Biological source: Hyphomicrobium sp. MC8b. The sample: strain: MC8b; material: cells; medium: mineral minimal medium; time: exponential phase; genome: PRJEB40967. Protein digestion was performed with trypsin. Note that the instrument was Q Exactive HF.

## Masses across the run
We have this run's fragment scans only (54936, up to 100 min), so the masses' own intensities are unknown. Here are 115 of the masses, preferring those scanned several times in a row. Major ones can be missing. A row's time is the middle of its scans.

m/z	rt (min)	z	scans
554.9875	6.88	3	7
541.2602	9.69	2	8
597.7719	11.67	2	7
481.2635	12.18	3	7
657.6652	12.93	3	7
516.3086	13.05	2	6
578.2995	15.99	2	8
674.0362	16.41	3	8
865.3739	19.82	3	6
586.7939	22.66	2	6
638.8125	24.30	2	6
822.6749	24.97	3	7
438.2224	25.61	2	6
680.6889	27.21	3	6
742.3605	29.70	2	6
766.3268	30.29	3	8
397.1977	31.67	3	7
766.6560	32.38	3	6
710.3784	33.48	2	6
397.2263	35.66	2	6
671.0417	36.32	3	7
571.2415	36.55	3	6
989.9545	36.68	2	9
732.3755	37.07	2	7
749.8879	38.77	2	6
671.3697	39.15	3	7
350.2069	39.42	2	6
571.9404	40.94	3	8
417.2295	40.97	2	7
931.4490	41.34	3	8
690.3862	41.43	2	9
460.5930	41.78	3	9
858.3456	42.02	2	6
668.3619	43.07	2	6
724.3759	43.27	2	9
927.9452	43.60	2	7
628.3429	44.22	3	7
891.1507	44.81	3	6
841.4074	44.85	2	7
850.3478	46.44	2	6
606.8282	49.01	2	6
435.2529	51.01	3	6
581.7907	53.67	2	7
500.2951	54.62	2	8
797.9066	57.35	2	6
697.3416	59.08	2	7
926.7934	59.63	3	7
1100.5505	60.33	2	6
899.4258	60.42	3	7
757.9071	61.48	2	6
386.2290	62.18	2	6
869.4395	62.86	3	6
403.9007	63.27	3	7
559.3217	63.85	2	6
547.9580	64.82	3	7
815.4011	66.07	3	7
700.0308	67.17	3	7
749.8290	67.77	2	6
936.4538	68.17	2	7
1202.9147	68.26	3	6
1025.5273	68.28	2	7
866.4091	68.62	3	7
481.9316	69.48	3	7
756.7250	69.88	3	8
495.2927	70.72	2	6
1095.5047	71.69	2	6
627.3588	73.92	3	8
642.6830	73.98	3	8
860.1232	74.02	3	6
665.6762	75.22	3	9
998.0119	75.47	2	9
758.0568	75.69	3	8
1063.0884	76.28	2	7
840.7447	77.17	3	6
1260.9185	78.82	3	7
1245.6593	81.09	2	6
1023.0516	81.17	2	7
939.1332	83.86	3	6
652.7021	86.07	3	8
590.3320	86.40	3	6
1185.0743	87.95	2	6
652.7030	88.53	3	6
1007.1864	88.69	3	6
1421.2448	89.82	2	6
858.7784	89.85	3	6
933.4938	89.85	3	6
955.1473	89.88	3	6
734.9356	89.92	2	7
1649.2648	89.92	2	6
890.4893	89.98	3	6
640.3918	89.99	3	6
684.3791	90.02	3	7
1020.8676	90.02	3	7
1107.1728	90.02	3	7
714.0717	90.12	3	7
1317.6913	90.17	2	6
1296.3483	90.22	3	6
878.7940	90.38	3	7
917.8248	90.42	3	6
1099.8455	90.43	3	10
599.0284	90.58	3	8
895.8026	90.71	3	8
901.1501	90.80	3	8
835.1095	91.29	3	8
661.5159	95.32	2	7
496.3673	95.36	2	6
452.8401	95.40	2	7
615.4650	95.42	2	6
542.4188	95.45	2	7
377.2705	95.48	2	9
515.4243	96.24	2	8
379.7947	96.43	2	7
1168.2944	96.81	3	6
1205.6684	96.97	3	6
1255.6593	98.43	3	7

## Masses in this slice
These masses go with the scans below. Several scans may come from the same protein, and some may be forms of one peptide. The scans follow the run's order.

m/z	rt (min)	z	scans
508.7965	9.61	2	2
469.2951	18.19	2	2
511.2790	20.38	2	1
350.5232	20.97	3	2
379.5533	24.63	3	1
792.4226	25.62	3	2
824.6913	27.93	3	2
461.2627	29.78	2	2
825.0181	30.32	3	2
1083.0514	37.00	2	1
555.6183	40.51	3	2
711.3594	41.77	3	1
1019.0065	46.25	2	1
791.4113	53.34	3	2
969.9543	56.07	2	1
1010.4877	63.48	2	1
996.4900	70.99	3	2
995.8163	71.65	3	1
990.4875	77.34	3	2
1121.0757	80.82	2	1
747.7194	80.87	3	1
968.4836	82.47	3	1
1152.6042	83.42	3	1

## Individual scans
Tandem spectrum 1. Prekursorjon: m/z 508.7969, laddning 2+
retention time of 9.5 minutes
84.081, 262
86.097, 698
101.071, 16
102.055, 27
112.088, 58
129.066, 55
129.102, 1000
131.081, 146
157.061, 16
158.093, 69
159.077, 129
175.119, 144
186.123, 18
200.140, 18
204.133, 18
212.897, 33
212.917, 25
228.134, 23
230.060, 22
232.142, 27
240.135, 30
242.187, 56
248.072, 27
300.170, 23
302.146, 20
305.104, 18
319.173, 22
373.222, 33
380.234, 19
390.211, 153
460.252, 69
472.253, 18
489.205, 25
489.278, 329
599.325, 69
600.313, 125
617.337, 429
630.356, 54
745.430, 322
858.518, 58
Fragment annotation: y1 = 175.119, y2 = 232.142, y3 = 319.173, y4 = 390.211, y5 = 489.278, y6 = 617.337, y7 = 745.430, y7++ = 373.222, y8 = 858.518, b2 = 159.077, y1-NH3 = 158.093, y3-NH3 = 302.146, y5-NH3 = 472.253, y6-H2O = 599.325, y6-NH3 = 600.313, y6-H2O++ = 300.170, a2 = 131.081, int QV-CO = 200.140, int QV = 228.134, int IK = 242.187, imm(K-NH3) = 84.081, imm(L/I) = 86.097, imm(Q) = 101.071, imm(R-NH3) = 112.088
Peptide matches:
#1 SAIKQVASGR, probability 99%
Source protein: Glutamate synthase [NADPH] large chain (SAMN04488557_0569, A0A1I7MWJ5, Hyphomicrobium facile)

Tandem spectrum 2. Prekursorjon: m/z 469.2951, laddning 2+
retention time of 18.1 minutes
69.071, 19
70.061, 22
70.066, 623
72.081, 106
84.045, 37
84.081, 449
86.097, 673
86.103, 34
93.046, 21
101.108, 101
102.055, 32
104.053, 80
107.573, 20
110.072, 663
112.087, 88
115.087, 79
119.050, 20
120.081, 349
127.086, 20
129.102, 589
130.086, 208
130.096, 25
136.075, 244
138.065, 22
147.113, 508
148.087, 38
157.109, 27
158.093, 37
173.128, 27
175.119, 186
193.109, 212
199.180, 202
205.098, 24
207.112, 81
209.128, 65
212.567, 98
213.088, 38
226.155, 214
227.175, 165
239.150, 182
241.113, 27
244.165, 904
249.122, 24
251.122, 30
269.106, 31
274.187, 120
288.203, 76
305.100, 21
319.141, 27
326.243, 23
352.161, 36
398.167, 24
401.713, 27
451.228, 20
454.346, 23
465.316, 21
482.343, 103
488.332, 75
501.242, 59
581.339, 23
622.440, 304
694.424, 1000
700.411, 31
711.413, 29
Fragment annotation: y1 = 147.113, y2 = 244.165, y6 = 711.413, b2 = 227.175, b3 = 326.243, b4 = 482.343, b6 = 694.424, y1-H2O = 129.102, y1-NH3 = 130.086, y2-H2O = 226.155, b4-NH3 = 465.316, a2 = 199.180, a4 = 454.346, int PD = 213.088, imm(P) = 70.066, imm(V) = 72.081, imm(K-NH3) = 84.081, imm(L/I) = 86.097, imm(K) = 101.108, imm(R-NH3) = 112.087
Peptide matches:
#1 LIVRPDPK, probability 95%
Source protein: Glutamate synthase [NADPH] large chain (SAMN04488557_0569, A0A1I7MWJ5, Hyphomicrobium facile)

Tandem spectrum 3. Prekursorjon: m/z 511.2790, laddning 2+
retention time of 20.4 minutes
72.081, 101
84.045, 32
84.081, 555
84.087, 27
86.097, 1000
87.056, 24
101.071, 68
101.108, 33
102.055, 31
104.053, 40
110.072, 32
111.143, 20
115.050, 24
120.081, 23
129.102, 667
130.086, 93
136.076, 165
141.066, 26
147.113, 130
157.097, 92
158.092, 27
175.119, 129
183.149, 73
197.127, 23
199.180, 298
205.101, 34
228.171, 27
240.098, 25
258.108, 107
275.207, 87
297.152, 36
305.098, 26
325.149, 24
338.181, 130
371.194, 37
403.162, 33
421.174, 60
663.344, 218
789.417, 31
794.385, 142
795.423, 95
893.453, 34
Fragment annotation: y1 = 175.119, y2 = 338.181, y5 = 663.344, y6 = 794.385, y7 = 893.453, b2 = 228.171, y1-NH3 = 158.092, a1 = 101.108, imm(V) = 72.081, imm(E-H2O) = 84.045, imm(K-NH3) = 84.081, imm(E) = 102.055, imm(M) = 104.053, imm(Y) = 136.076
Peptide matches:
#1 KVMPVEYR, probability 99%
Source protein: Glutamate synthase [NADPH] large chain (SAMN04488557_0569, A0A1I7MWJ5, Hyphomicrobium facile)

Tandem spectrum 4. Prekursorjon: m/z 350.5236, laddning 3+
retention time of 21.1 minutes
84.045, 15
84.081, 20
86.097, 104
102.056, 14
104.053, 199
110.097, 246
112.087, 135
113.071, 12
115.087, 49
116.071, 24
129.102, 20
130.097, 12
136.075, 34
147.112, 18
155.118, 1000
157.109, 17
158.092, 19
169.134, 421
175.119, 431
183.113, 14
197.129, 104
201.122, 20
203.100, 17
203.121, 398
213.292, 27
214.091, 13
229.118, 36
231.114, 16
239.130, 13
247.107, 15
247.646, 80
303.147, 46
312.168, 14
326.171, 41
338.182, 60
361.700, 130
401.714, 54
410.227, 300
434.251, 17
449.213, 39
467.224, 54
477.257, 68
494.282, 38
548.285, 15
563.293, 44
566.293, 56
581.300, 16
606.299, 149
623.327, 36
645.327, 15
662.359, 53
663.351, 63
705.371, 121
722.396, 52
Fragment annotation: y1 = 175.119, y3 = 494.282, y3++ = 247.646, y4 = 623.327, y4++ = 312.168, y5 = 722.396, y5++ = 361.700, y6++ = 410.227, b2 = 231.114, y1-H2O = 157.109, y1-NH3 = 158.092, y3-NH3 = 477.257, y3-NH3++ = 239.130, y4-NH3 = 606.299, y5-NH3 = 705.371, y6-NH3++ = 401.714, a2 = 203.121, int PV-CO = 169.134, int PV = 197.129, int VE-CO = 201.122, int VE = 229.118, int PVE = 326.171, int EYR = 449.213, int VEYR = 548.285, imm(E-H2O) = 84.045, imm(E) = 102.056, imm(M) = 104.053, imm(R-NH3) = 112.087, imm(Y) = 136.075
Peptide matches:
#1 VMPVEYRR, probability 99%
Source protein: Glutamate synthase [NADPH] large chain (SAMN04488557_0569, A0A1I7MWJ5, Hyphomicrobium facile)

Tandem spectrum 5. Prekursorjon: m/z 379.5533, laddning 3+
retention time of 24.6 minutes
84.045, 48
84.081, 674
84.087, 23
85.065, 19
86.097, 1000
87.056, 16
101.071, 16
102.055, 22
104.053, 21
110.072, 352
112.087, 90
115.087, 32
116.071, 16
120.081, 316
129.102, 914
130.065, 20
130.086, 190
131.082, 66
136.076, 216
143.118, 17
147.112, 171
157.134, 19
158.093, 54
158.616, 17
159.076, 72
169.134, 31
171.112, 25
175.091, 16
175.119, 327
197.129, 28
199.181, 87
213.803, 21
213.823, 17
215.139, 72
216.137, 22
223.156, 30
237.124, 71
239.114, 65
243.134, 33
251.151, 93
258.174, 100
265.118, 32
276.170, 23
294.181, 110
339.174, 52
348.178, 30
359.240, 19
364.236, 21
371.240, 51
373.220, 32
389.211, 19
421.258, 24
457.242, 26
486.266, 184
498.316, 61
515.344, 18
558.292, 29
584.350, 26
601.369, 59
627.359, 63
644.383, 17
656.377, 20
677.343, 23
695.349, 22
Fragment annotation: y1 = 147.112, y2 = 294.181, y3 = 457.242, y4 = 558.292, y5 = 695.349, y5++ = 348.178, b2 = 216.137, y1-H2O = 129.102, y1-NH3 = 130.086, y2-H2O = 276.170, y5-H2O = 677.343, y5-H2O++ = 339.174, int LLH = 364.236, imm(K-NH3) = 84.081, imm(L/I) = 86.097, imm(H) = 110.072, imm(F) = 120.081, imm(Y) = 136.076
Peptide matches:
#1 SKLLHTYFK, probability 99%
Source protein: Glutamate synthase [NADPH] large chain (SAMN04488557_0569, A0A1I7MWJ5, Hyphomicrobium facile)

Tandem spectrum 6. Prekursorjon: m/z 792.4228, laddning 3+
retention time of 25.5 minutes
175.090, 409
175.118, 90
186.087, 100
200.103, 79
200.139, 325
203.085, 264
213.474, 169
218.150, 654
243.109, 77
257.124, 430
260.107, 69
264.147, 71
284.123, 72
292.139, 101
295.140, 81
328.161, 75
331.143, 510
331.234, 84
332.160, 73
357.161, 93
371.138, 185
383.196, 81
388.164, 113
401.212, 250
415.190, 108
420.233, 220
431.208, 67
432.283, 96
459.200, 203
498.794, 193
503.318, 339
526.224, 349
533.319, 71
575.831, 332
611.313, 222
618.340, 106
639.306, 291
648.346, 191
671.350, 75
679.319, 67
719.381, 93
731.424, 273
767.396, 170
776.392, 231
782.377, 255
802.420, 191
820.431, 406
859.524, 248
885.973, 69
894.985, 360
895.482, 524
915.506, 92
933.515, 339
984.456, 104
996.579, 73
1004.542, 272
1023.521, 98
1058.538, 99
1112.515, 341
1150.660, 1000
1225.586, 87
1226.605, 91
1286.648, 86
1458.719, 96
Fragment annotation: -
Peptide matches: no reliable match

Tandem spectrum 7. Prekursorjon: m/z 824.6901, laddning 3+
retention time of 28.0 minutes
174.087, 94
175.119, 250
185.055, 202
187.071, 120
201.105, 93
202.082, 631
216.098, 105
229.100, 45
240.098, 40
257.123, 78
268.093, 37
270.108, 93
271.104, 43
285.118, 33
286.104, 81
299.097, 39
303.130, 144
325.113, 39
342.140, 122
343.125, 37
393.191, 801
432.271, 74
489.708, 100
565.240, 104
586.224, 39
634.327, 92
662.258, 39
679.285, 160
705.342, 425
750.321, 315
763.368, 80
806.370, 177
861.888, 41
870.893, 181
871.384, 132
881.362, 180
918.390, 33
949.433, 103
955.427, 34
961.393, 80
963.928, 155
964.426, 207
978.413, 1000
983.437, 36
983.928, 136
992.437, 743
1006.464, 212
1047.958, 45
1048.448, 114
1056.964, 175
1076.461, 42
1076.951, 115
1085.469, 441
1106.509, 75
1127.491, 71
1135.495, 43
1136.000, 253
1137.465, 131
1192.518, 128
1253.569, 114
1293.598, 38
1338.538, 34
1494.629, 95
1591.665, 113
Fragment annotation: y1 = 175.119, y3 = 393.191, y5 = 565.240, y6 = 679.285, y7 = 750.321, y8 = 881.362, y9 = 978.413, y9++ = 489.708, y10 = 1106.509, y11 = 1253.569, y12++ = 705.342, y14++ = 806.370, y15++ = 870.893, y17++ = 963.928, y18++ = 992.437, y19++ = 1056.964, y20++ = 1085.469, y21++ = 1136.000, b2 = 202.082, b3 = 303.130, y6-NH3 = 662.258, y9-NH3 = 961.393, y18-H2O++ = 983.437, y18-NH3++ = 983.928, y19-H2O++ = 1047.958, y19-NH3++ = 1048.448, y20-H2O++ = 1076.461, y20-NH3++ = 1076.951, b2-NH3 = 185.055, b3-H2O = 285.118, b3-NH3 = 286.104, b4-H2O = 342.140, b4-NH3 = 343.125, a2 = 174.087, int GE = 187.071, int PM-CO = 201.105, int NT = 216.098, int PM = 229.100, int RFK = 432.271, y17++ isotope = 964.426
Peptide matches:
#1 SNTGEGGEESDRFKPMANGDSMR, probability 99%
Source protein: Glutamate synthase [NADPH] large chain (SAMN04488557_0569, A0A1I7MWJ5, Hyphomicrobium facile)

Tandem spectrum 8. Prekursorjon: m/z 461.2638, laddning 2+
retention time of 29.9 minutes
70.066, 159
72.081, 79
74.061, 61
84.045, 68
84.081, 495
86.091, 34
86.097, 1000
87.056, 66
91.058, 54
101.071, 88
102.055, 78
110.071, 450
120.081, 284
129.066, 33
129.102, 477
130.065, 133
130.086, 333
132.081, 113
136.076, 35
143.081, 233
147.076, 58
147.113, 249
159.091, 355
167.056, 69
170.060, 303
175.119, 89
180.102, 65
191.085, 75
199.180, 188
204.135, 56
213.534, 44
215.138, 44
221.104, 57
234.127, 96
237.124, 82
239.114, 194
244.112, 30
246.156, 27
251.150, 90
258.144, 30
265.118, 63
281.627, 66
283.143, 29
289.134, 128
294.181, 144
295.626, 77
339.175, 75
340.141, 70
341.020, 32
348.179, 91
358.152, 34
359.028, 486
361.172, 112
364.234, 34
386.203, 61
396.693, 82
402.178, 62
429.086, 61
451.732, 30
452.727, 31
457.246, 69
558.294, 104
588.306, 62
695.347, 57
Against scan 5, this peptide measures about 215.13 Da lighter. Recurring here: scan 5's y1, y2, y3, y4, y5 and y5++.
Fragment annotation: y1 = 147.113, y2 = 294.181, y3 = 457.246, y4 = 558.294, y5 = 695.347, y5++ = 348.179, b3 = 364.234, y1-H2O = 129.102, y1-NH3 = 130.086, y5-H2O++ = 339.175, a2 = 199.180, int HTY = 402.178, imm(T) = 74.061, imm(K-NH3) = 84.081, imm(L/I) = 86.097, imm(H) = 110.071, imm(F) = 120.081, imm(Y) = 136.076
Peptide matches:
#1 LLHTYFK, probability 98%
Source protein: Glutamate synthase [NADPH] large chain (SAMN04488557_0569, A0A1I7MWJ5, Hyphomicrobium facile)

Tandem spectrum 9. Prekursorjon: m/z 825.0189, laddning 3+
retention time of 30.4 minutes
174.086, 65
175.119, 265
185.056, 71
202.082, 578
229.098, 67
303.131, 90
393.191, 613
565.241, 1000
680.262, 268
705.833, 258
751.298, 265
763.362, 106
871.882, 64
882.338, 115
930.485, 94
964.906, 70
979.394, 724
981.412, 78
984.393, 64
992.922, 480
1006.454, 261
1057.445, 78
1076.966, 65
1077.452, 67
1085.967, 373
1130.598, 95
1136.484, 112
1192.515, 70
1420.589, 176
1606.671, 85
Compared with scan 7, this peptide measures about 0.99 Da heavier. Recurring here: scan 7's b2, b3, y1, y3 and y5. Moved by the same mass, divided by the ion's charge: scan 7's y6 to 680.262, y7 to 751.298, y8 to 882.338, y9 to 979.394, y12++ to 705.833.
Fragment annotation: y1 = 175.119, y3 = 393.191, y5 = 565.241, y6 = 680.262, y7 = 751.298, y8 = 882.338, y9 = 979.394, y12++ = 705.833, y13++ = 763.362, y18++ = 992.922, y19++ = 1057.445, y20++ = 1085.967, y21++ = 1136.484, b2 = 202.082, b3 = 303.131, y20-H2O++ = 1076.966, y20-NH3++ = 1077.452, b2-NH3 = 185.056, a2 = 174.086, int PM = 229.098
Peptide matches:
#1 SNTGEGGEESDRFKPMAN[Deamidated]GDSMR, probability 99%
Source protein: Glutamate synthase [NADPH] large chain (SAMN04488557_0569, A0A1I7MWJ5, Hyphomicrobium facile)

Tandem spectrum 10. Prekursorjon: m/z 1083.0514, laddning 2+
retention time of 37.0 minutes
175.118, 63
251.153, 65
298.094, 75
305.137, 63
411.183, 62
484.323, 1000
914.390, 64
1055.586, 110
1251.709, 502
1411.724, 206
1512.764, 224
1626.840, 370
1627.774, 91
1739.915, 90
Fragment annotation: y1 = 175.118, y4 = 484.323, y10 = 1055.586, y12 = 1251.709, y13 = 1411.724, y14 = 1512.764, y15 = 1626.840, y16 = 1739.915, b7 = 914.390, int C[Carbamidomethyl]H = 298.094, int C[Carbamidomethyl]HL = 411.183
Peptide matches:
#1 KC[Carbamidomethyl]HLNTC[Carbamidomethyl]PVGVATQDPVLR, probability 90%
Source protein: Glutamate synthase [NADPH] large chain (SAMN04488557_0569, A0A1I7MWJ5, Hyphomicrobium facile)

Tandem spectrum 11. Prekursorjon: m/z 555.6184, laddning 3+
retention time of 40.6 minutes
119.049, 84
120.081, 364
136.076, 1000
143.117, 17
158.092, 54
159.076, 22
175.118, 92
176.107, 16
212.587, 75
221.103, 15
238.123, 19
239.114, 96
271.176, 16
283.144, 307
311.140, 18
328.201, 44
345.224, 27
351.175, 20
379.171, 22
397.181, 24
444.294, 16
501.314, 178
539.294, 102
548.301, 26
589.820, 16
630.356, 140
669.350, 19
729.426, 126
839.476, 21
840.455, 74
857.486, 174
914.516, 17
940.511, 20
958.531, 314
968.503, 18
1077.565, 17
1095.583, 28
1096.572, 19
Fragment annotation: y1 = 175.118, y3 = 345.224, y4 = 444.294, y5 = 501.314, y6 = 630.356, y7 = 729.426, y8 = 857.486, y9 = 958.531, y10 = 1095.583, y10++ = 548.301, b2 = 311.140, y1-NH3 = 158.092, y2-NH3 = 271.176, y3-NH3 = 328.201, y8-H2O = 839.476, y8-NH3 = 840.455, y9-H2O = 940.511, y10-H2O = 1077.565, y10-H2O++ = 539.294, y11-H2O++ = 589.820, y13-NH3++ = 669.350, a2 = 283.144, int TG = 159.076, int TH-H2O = 221.103, int TH = 239.114, int TGTH = 397.181, imm(F) = 120.081, imm(Y) = 136.076
Peptide matches:
#1 YFTGTHTQVEGVGLR, probability 99%
Source protein: Glutamate synthase [NADPH] large chain (SAMN04488557_0569, A0A1I7MWJ5, Hyphomicrobium facile)

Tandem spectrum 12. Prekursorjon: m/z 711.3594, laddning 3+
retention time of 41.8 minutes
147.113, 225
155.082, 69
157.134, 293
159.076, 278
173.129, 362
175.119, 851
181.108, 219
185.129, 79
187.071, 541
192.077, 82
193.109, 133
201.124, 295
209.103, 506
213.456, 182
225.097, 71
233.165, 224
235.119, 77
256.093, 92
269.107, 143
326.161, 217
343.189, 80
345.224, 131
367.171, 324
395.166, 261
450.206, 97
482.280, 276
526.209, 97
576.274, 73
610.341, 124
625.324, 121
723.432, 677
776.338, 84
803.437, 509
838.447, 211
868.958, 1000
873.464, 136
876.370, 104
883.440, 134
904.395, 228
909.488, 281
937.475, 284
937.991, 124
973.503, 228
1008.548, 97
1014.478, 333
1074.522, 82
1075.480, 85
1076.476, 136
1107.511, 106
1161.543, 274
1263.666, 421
Fragment annotation: y1 = 175.119, y3 = 345.224, y4 = 482.280, y5 = 610.341, y6 = 723.432, y7 = 838.447, y8 = 909.488, y9 = 1008.548, y12 = 1263.666, y14++ = 803.437, y15++ = 868.958, y16++ = 937.475, y16+++ = 625.324, b2 = 187.071, b4 = 395.166, b5 = 526.209, a2 = 159.076, a4 = 367.171, int PG = 155.082, int TV-CO = 173.129, int AH-CO = 181.108, int TV = 201.124, int AH = 209.103, int HM = 269.107, int WR = 343.189
Peptide matches:
#1 GEAHMWRPGTVADLQHAVR isolated at M+1, probability 99%
Source protein: Glutamate synthase [NADPH] large chain (SAMN04488557_0569, A0A1I7MWJ5, Hyphomicrobium facile)

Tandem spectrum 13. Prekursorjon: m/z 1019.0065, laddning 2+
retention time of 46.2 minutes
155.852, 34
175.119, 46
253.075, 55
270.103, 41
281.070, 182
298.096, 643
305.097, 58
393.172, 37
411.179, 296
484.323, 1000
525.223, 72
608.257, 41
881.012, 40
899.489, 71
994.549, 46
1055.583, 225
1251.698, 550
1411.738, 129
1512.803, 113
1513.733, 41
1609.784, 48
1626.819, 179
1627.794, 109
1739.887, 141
Against scan 10, the neutral mass is about 128.09 Da lighter. Recurring here: that scan's y1, y4, y10, y12, y13, y15 and y16.
Fragment annotation: y1 = 175.119, y4 = 484.323, y8 = 899.489, y10 = 1055.583, y12 = 1251.698, y13 = 1411.738, y15 = 1626.819, y16 = 1739.887, b2 = 298.096, b3 = 411.179, b4 = 525.223, y15-NH3 = 1609.784, b3-H2O = 393.172, b5-H2O = 608.257, a2 = 270.103
Peptide matches:
#1 C[Carbamidomethyl]HLNTC[Carbamidomethyl]PVGVATQDPVLR, probability 99%
Source protein: Glutamate synthase [NADPH] large chain (SAMN04488557_0569, A0A1I7MWJ5, Hyphomicrobium facile)

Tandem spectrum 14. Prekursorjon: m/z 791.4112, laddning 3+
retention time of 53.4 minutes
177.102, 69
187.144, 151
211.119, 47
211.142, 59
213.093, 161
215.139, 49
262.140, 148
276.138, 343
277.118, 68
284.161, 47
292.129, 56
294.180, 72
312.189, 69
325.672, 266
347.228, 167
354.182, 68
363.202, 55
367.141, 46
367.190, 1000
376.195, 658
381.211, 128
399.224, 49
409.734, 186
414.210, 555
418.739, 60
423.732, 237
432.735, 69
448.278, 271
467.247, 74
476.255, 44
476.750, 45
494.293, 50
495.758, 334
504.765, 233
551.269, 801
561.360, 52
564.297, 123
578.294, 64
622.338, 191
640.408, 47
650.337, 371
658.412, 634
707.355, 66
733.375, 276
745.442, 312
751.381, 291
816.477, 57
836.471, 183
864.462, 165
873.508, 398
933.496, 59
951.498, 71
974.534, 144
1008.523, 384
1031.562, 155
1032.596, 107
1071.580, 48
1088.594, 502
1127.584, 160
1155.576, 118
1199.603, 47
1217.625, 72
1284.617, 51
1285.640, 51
Fragment annotation: y3 = 347.228, y4 = 448.278, y5 = 561.360, y6 = 658.412, y7 = 745.442, y8 = 816.477, y9 = 873.508, y10 = 974.534, y11 = 1031.562, y12 = 1088.594, y13 = 1217.625, b4 = 414.210, b5 = 551.269, b5++ = 276.138, b6 = 650.337, b6++ = 325.672, b7 = 751.381, b7++ = 376.195, b8 = 864.462, b8++ = 432.735, b9 = 951.498, b9++ = 476.255, b10 = 1008.523, b10++ = 504.765, b11 = 1155.576, b11++ = 578.294, b12 = 1284.617, y6-H2O = 640.408, y12-NH3 = 1071.580, y13-H2O = 1199.603, b2-NH3 = 211.119, b7-H2O = 733.375, b7-H2O++ = 367.190, b8-H2O++ = 423.732, b9-H2O = 933.496, b9-H2O++ = 467.247, b10-H2O++ = 495.758, a6 = 622.338, a8 = 836.471, int TI-CO = 187.144, int PL = 211.142, int TI = 215.139, int FE = 277.118, int SGF = 292.129, int PLT-H2O = 294.180, int PLT = 312.189, int SPLT = 399.224
Peptide matches:
#1 ARADHVTISGFEGGTGASPLTSIK, probability 99%
Source protein: Glutamate synthase [NADPH] large chain (SAMN04488557_0569, A0A1I7MWJ5, Hyphomicrobium facile)

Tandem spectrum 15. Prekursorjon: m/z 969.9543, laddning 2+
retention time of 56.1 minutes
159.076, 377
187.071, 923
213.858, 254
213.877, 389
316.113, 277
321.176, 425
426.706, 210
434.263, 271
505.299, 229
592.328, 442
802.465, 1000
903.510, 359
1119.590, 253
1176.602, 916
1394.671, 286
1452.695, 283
Fragment annotation: y3 = 321.176, y4 = 434.263, y5 = 505.299, y6 = 592.328, y8 = 802.465, y9 = 903.510, y11 = 1119.590, y12 = 1176.602, y14 = 1394.671, b2 = 187.071, b3 = 316.113, a2 = 159.076
Peptide matches:
#1 GEEATGSMGTDTPISALSSK, probability 99%
Source protein: Glutamate synthase [NADPH] large chain (SAMN04488557_0569, A0A1I7MWJ5, Hyphomicrobium facile)

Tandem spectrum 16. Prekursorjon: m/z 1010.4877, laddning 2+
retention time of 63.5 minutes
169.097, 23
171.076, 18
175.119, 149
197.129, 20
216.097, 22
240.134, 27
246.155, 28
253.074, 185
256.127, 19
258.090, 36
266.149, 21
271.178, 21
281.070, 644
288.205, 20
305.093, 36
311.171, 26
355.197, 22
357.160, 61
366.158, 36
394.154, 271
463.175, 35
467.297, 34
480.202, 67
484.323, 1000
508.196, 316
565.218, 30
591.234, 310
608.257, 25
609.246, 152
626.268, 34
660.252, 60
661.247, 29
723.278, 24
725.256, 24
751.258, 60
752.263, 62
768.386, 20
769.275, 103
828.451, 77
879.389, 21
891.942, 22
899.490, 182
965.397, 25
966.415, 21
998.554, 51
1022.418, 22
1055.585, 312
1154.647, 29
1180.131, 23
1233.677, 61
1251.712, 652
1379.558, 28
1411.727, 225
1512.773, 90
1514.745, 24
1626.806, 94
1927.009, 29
Relative to scan 13, this peptide measures about 17.04 Da lighter. The peaks in common include scan 13's y1, y4, y8, y10, y12, y13 and y15. Moved by the same mass: scan 13's b4 to 508.196.
Fragment annotation: y1 = 175.119, y2 = 288.205, y4 = 484.323, y7 = 828.451, y8 = 899.490, y9 = 998.554, y10 = 1055.585, y11 = 1154.647, y12 = 1251.712, y13 = 1411.727, y14 = 1512.773, y15 = 1626.806, b2 = 281.070, b3 = 394.154, b4 = 508.196, b5 = 609.246, b6 = 769.275, b8 = 965.397, b9 = 1022.418, y2-NH3 = 271.178, y4-NH3 = 467.297, y12-H2O = 1233.677, b5-H2O = 591.234, b6-H2O = 751.258, a2 = 253.074, a3 = 366.158, a4 = 480.202, int PV = 197.129, int NT = 216.097, int C[Carbamidomethyl]P = 258.090, int C[Carbamidomethyl]PV = 357.160
Peptide matches:
#1 C[Pyro-carbamidomethyl]HLNTC[Carbamidomethyl]PVGVATQDPVLR, probability 75%
Source protein: Glutamate synthase [NADPH] large chain (SAMN04488557_0569, A0A1I7MWJ5, Hyphomicrobium facile), if the peptide is right

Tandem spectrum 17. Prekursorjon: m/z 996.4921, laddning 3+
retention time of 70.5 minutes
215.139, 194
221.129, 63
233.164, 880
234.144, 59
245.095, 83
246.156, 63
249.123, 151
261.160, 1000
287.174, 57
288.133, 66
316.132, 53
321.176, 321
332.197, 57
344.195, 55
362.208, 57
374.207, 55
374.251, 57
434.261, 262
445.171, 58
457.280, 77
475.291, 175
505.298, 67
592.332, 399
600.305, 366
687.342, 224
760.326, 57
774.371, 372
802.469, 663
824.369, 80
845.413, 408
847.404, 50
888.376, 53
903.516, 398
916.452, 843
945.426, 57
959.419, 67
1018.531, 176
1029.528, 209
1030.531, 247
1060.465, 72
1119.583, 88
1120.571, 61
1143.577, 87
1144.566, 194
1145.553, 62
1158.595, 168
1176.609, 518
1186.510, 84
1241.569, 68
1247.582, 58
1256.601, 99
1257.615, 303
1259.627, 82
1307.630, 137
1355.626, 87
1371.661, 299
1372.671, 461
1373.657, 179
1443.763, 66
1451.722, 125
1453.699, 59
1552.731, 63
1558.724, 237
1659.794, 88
Fragment annotation: y2 = 234.144, y3 = 321.176, y4 = 434.261, y5 = 505.298, y6 = 592.332, y8 = 802.469, y9 = 903.516, y10 = 1018.531, y11 = 1119.583, y12 = 1176.609, y13 = 1307.630, y15 = 1451.722, y16 = 1552.731, b2 = 261.160, b3 = 374.251, b4 = 475.291, y12-H2O = 1158.595, y25-NH3++ = 1247.582, b4-H2O = 457.280, b9-H2O = 1029.528, b9-NH3 = 1030.531, a2 = 233.164, int LT = 215.139, int PM[Oxidation] = 245.095, int PM[Oxidation]A = 316.132
Peptide matches:
#1 FLLTPM[Oxidation]AEKGEEATGSMGTDTPISALSSK isolated at M+2, probability 90%
#2 FLLTP[Oxidation]MAEKGEEATGSMGTDTPISALSSK isolated at M+2, probability 10%
The doubt is over which residue is modified.
Source protein: Glutamate synthase [NADPH] large chain (SAMN04488557_0569, A0A1I7MWJ5, Hyphomicrobium facile)

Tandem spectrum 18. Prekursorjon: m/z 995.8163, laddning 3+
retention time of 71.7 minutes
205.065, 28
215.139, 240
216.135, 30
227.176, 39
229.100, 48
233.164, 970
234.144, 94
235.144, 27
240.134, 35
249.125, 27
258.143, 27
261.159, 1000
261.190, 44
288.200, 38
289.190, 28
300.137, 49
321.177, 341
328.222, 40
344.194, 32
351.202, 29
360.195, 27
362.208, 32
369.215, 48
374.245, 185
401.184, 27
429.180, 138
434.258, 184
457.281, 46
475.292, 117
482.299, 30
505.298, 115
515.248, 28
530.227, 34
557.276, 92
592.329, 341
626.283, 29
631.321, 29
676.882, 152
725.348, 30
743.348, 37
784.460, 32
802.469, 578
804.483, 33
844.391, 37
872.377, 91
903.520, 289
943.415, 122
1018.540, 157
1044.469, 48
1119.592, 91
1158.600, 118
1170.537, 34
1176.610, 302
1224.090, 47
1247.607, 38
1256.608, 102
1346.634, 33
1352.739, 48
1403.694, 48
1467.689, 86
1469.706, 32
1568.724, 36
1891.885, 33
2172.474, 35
Relative to scan 15, this peptide measures about 1046.53 Da heavier. The peaks in common include scan 15's y3, y4, y5, y6, y8, y9, y11 and y12.
Fragment annotation: y2 = 234.144, y3 = 321.177, y4 = 434.258, y5 = 505.298, y6 = 592.329, y8 = 802.469, y9 = 903.520, y10 = 1018.540, y11 = 1119.592, y12 = 1176.610, y15 = 1467.689, y16 = 1568.724, b2 = 261.159, b3 = 374.245, b4 = 475.292, y2-H2O = 216.135, y8-H2O = 784.460, y12-H2O = 1158.600, y15-CH4SO = 1403.694, y15-H2O++ = 725.348, b4-H2O = 457.281, a2 = 233.164, int M[Oxidation]G = 205.065, int LT = 215.139, int LL = 227.176, int PM = 229.100, int EK-H2O = 240.134, int EK = 258.143, int PMA = 300.137, int LLT = 328.222, int PISA = 369.215, int TPMA = 401.184, int PMAE = 429.180, int PISAL = 482.299, int PMAEK = 557.276
Peptide matches:
#1 FLLTPMAEKGEEATGSM[Oxidation]GTDTPISALSSK, probability 90%
#2 FLLTPM[Oxidation]AEKGEEATGSMGTDTPISALSSK, probability 10%
The doubt is over which residue is modified.
Source protein: Glutamate synthase [NADPH] large chain (SAMN04488557_0569, A0A1I7MWJ5, Hyphomicrobium facile)

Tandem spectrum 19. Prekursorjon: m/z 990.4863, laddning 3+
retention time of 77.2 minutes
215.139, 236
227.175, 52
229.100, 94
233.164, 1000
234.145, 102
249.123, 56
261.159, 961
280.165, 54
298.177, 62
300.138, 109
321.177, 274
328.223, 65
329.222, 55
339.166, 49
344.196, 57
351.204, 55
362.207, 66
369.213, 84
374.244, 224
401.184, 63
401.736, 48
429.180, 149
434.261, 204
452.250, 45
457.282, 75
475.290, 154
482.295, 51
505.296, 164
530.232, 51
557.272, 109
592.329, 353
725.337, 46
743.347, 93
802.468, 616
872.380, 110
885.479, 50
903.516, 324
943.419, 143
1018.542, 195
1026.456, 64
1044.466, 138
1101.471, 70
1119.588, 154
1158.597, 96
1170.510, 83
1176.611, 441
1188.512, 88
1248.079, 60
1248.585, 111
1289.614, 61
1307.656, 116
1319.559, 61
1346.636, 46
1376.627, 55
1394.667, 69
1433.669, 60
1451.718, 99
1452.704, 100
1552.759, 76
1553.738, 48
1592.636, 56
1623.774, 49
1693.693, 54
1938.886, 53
Compared with scan 18, the neutral mass is about 15.99 Da lighter. The peaks in common include scan 18's y4, y5, y6, y8, y9, y10, y11 and y12. Moved by the same mass: scan 18's y15 to 1451.718, y16 to 1552.759.
Fragment annotation: y2 = 234.145, y3 = 321.177, y4 = 434.261, y5 = 505.296, y6 = 592.329, y8 = 802.468, y8++ = 401.736, y9 = 903.516, y10 = 1018.542, y11 = 1119.588, y12 = 1176.611, y13 = 1307.656, y14 = 1394.667, y15 = 1451.718, y16 = 1552.759, y17 = 1623.774, y20 = 1938.886, y25++ = 1248.079, b2 = 261.159, b3 = 374.244, b4 = 475.290, y12-H2O = 1158.597, y26-H2O++ = 1289.614, y27-NH3++ = 1346.636, b4-H2O = 457.282, a2 = 233.164, int LT = 215.139, int LL = 227.175, int PM = 229.100, int PIS-H2O = 280.165, int PIS = 298.177, int PMA = 300.138, int LLT = 328.223, int PISA = 369.213, int TPMA = 401.184, int PMAE = 429.180, int PISAL = 482.295, int PMAEK = 557.272, y25++ isotope = 1248.585
Peptide matches:
#1 FLLTPMAEKGEEATGSMGTDTPISALSSK, probability 99%
Source protein: Glutamate synthase [NADPH] large chain (SAMN04488557_0569, A0A1I7MWJ5, Hyphomicrobium facile)

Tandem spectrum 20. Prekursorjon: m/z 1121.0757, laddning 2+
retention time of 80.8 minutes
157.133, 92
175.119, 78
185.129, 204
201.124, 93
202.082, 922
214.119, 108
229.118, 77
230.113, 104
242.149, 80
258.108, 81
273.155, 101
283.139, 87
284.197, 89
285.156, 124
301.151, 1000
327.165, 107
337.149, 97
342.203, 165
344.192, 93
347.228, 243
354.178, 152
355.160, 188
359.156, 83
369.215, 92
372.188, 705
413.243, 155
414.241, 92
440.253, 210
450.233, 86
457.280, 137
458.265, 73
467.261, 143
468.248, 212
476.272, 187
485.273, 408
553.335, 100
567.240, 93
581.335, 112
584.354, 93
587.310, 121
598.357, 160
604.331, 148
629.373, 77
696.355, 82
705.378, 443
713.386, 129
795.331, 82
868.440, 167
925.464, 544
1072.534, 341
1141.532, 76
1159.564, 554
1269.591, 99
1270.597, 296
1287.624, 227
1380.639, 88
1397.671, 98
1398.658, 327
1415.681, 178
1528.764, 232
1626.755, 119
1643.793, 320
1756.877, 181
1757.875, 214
Fragment annotation: y3 = 347.228, y4 = 476.272, y5 = 604.331, y6 = 705.378, y7 = 868.440, y8 = 925.464, y9 = 1072.534, y10 = 1159.564, y11 = 1287.624, y12 = 1415.681, y13 = 1528.764, y14 = 1643.793, y15 = 1756.877, b2 = 202.082, b3 = 301.151, b4 = 372.188, b5 = 485.273, b6 = 598.357, b7 = 713.386, y4-H2O = 458.265, y5-NH3 = 587.310, y11-NH3 = 1270.597, y12-H2O = 1397.671, y12-NH3 = 1398.658, y14-NH3 = 1626.755, b3-H2O = 283.139, b4-H2O = 354.178, b4-NH3 = 355.160, b5-H2O = 467.261, b5-NH3 = 468.248, b6-NH3 = 581.335, b7-NH3 = 696.355, a3 = 273.155, a4 = 344.192, a5 = 457.280, int AL-CO = 157.133, int AL = 185.129, int SI = 201.124, int NV = 214.119, int LD = 229.118, int TQ = 230.113, int LQ = 242.149, int QE = 258.108, int VAL = 284.197, int NVA = 285.156, int LLD = 342.203, int TQE = 359.156, int ALLD = 413.243, y15 isotope = 1757.875
Peptide matches:
#1 SNVALLDLQQSFGYTQESIK, probability 99%
Source protein: Glutamate synthase [NADPH] large chain (SAMN04488557_0569, A0A1I7MWJ5, Hyphomicrobium facile)

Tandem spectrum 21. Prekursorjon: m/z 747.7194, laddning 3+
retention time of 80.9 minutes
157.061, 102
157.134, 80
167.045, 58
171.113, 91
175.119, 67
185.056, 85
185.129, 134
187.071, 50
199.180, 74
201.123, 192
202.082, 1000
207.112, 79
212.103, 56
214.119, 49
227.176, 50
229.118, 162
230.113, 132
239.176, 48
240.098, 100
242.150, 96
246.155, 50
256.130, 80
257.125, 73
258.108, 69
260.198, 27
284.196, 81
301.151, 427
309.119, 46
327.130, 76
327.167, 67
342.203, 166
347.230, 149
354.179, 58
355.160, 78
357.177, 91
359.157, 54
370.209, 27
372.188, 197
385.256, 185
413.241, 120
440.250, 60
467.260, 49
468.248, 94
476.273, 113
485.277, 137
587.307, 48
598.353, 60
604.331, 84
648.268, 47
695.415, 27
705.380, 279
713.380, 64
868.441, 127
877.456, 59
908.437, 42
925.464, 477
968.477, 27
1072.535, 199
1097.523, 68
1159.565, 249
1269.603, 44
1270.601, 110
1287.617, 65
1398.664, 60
Same neutral mass as scan 20, at another charge and at about the same time. The peaks in common include scan 20's y4, y5, y6, y7, y8, y9, y10 and y11.
Fragment annotation: y2 = 260.198, y3 = 347.230, y4 = 476.273, y5 = 604.331, y6 = 705.380, y7 = 868.441, y8 = 925.464, y9 = 1072.535, y10 = 1159.565, y11 = 1287.617, b2 = 202.082, b3 = 301.151, b4 = 372.188, b5 = 485.277, b6 = 598.353, b7 = 713.380, y5-NH3 = 587.307, y8-NH3 = 908.437, y11-H2O = 1269.603, y11-NH3 = 1270.601, y12-NH3 = 1398.664, b2-NH3 = 185.056, b4-H2O = 354.179, b4-NH3 = 355.160, b5-H2O = 467.260, b5-NH3 = 468.248, int AL-CO = 157.134, int VA = 171.113, int AL = 185.129, int LL-CO = 199.180, int SI = 201.123, int TQ-H2O = 212.103, int NV = 214.119, int LL = 227.176, int LD = 229.118, int TQ = 230.113, int QE-H2O = 240.098, int LQ = 242.150, int QQ = 257.125, int QE = 258.108, int VAL = 284.196, int LLD = 342.203, int DLQ = 357.177, int TQE = 359.157, int LQQ = 370.209, int ALLD = 413.241
Peptide matches:
#1 SNVALLDLQQSFGYTQESIK, probability 99%
Source protein: Glutamate synthase [NADPH] large chain (SAMN04488557_0569, A0A1I7MWJ5, Hyphomicrobium facile)

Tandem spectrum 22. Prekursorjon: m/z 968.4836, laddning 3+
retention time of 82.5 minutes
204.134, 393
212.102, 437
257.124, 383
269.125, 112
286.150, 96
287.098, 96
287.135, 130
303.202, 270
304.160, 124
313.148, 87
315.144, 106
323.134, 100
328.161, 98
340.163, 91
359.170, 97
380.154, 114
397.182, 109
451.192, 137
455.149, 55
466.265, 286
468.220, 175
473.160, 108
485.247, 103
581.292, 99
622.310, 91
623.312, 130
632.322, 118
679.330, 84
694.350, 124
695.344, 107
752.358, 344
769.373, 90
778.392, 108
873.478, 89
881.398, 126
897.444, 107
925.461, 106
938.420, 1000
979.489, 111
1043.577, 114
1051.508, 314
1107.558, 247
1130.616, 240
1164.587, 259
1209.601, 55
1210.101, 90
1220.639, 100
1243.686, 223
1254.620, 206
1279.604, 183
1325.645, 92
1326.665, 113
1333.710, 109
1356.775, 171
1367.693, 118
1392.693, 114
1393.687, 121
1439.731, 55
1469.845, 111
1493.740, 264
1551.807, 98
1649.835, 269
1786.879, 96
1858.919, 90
Fragment annotation: -
Peptide matches: unassigned

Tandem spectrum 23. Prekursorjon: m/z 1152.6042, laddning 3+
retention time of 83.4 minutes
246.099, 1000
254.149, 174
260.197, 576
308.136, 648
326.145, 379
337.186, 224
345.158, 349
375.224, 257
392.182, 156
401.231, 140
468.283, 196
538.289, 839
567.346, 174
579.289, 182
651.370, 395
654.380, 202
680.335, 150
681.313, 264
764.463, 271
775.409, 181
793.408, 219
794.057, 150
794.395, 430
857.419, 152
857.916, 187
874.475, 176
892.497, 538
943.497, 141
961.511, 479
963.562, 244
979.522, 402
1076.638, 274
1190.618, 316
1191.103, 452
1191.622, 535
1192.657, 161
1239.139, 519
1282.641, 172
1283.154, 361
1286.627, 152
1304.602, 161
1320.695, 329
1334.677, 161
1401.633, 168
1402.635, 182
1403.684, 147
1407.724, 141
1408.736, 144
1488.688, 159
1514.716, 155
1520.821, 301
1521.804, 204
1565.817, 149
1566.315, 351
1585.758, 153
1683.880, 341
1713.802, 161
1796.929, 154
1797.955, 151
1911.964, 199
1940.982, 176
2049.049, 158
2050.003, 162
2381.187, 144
Fragment annotation: y2 = 260.197, y3 = 375.224, y4 = 538.289, y5 = 651.370, y6 = 764.463, y8 = 963.562, y9 = 1076.638, y11 = 1320.695, y13 = 1520.821, y14 = 1683.880, y17 = 2049.049, y20++ = 1190.618, y21++ = 1239.139, y28++ = 1565.817, b3 = 326.145, b6 = 579.289, b7 = 680.335, b9 = 892.497, b10 = 979.522, b14 = 1407.724, b24++ = 1282.641, b3-H2O = 308.136, b8-H2O = 775.409, b9-H2O = 874.475, b10-H2O = 961.511, int PGV = 254.149, int DIY = 392.182, int PGVTL = 468.283, int PGVTLV = 567.346, int PPPHHD = 681.313, b24++ isotope = 1283.154, b14 isotope = 1408.736, y28++ isotope = 1566.315
Peptide matches:
#1 HSTPGVTLVSPPPHHDIYSIEDLAQLIYDLK, probability 99%
Source protein: Glutamate synthase [NADPH] large chain (SAMN04488557_0569, A0A1I7MWJ5, Hyphomicrobium facile)

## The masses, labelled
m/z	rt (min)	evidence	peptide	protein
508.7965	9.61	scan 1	SAIKQVASGR	Glutamate synthase [NADPH] large chain (A0A1I7MWJ5)
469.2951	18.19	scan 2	LIVRPDPK	Glutamate synthase [NADPH] large chain (A0A1I7MWJ5)
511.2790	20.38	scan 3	KVMPVEYR	Glutamate synthase [NADPH] large chain (A0A1I7MWJ5)
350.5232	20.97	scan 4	VMPVEYRR	Glutamate synthase [NADPH] large chain (A0A1I7MWJ5)
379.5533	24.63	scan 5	SKLLHTYFK	Glutamate synthase [NADPH] large chain (A0A1I7MWJ5)
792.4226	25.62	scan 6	not assigned	-
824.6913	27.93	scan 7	SNTGEGGEESDRFKPMANGDSMR	Glutamate synthase [NADPH] large chain (A0A1I7MWJ5)
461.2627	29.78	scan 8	LLHTYFK	Glutamate synthase [NADPH] large chain (A0A1I7MWJ5)
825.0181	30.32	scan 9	SNTGEGGEESDRFKPMAN[Deamidated]GDSMR	Glutamate synthase [NADPH] large chain (A0A1I7MWJ5)
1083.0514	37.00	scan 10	KC[Carbamidomethyl]HLNTC[Carbamidomethyl]PVGVATQDPVLR	Glutamate synthase [NADPH] large chain (A0A1I7MWJ5)
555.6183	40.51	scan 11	YFTGTHTQVEGVGLR	Glutamate synthase [NADPH] large chain (A0A1I7MWJ5)
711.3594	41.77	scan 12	GEAHMWRPGTVADLQHAVR isolated at M+1	Glutamate synthase [NADPH] large chain (A0A1I7MWJ5)
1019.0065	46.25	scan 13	C[Carbamidomethyl]HLNTC[Carbamidomethyl]PVGVATQDPVLR	Glutamate synthase [NADPH] large chain (A0A1I7MWJ5)
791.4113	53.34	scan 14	ARADHVTISGFEGGTGASPLTSIK	Glutamate synthase [NADPH] large chain (A0A1I7MWJ5)
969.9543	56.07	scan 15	GEEATGSMGTDTPISALSSK	Glutamate synthase [NADPH] large chain (A0A1I7MWJ5)
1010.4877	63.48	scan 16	C[Pyro-carbamidomethyl]HLNTC[Carbamidomethyl]PVGVATQDPVLR (uncertain)	Glutamate synthase [NADPH] large chain (A0A1I7MWJ5), if the peptide is right
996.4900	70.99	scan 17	FLLTPM[Oxidation]AEKGEEATGSMGTDTPISALSSK isolated at M+2 (site uncertain)	Glutamate synthase [NADPH] large chain (A0A1I7MWJ5)
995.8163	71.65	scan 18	FLLTPMAEKGEEATGSM[Oxidation]GTDTPISALSSK (site uncertain)	Glutamate synthase [NADPH] large chain (A0A1I7MWJ5)
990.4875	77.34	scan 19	FLLTPMAEKGEEATGSMGTDTPISALSSK	Glutamate synthase [NADPH] large chain (A0A1I7MWJ5)
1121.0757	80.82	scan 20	SNVALLDLQQSFGYTQESIK	Glutamate synthase [NADPH] large chain (A0A1I7MWJ5)
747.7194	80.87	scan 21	SNVALLDLQQSFGYTQESIK	Glutamate synthase [NADPH] large chain (A0A1I7MWJ5)
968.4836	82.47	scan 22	not assigned	-
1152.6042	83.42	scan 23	HSTPGVTLVSPPPHHDIYSIEDLAQLIYDLK	Glutamate synthase [NADPH] large chain (A0A1I7MWJ5)

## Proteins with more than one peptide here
- Scans 1, 2, 3, 4, 5, 7, 8, 9, 10, 11, 12, 13, 14, 15, 17, 18, 19, 20, 21 and 23: 16 peptides of Glutamate synthase [NADPH] large chain (SAMN04488557_0569, A0A1I7MWJ5, Hyphomicrobium facile). These scans cover residues 479-536, 780-794, 830-848, 942-974, 1018-1048, 1076-1099, 1167-1185, 1367-1374 and 1545-1553 of its 1576 residues. Scan 16 may belong here too.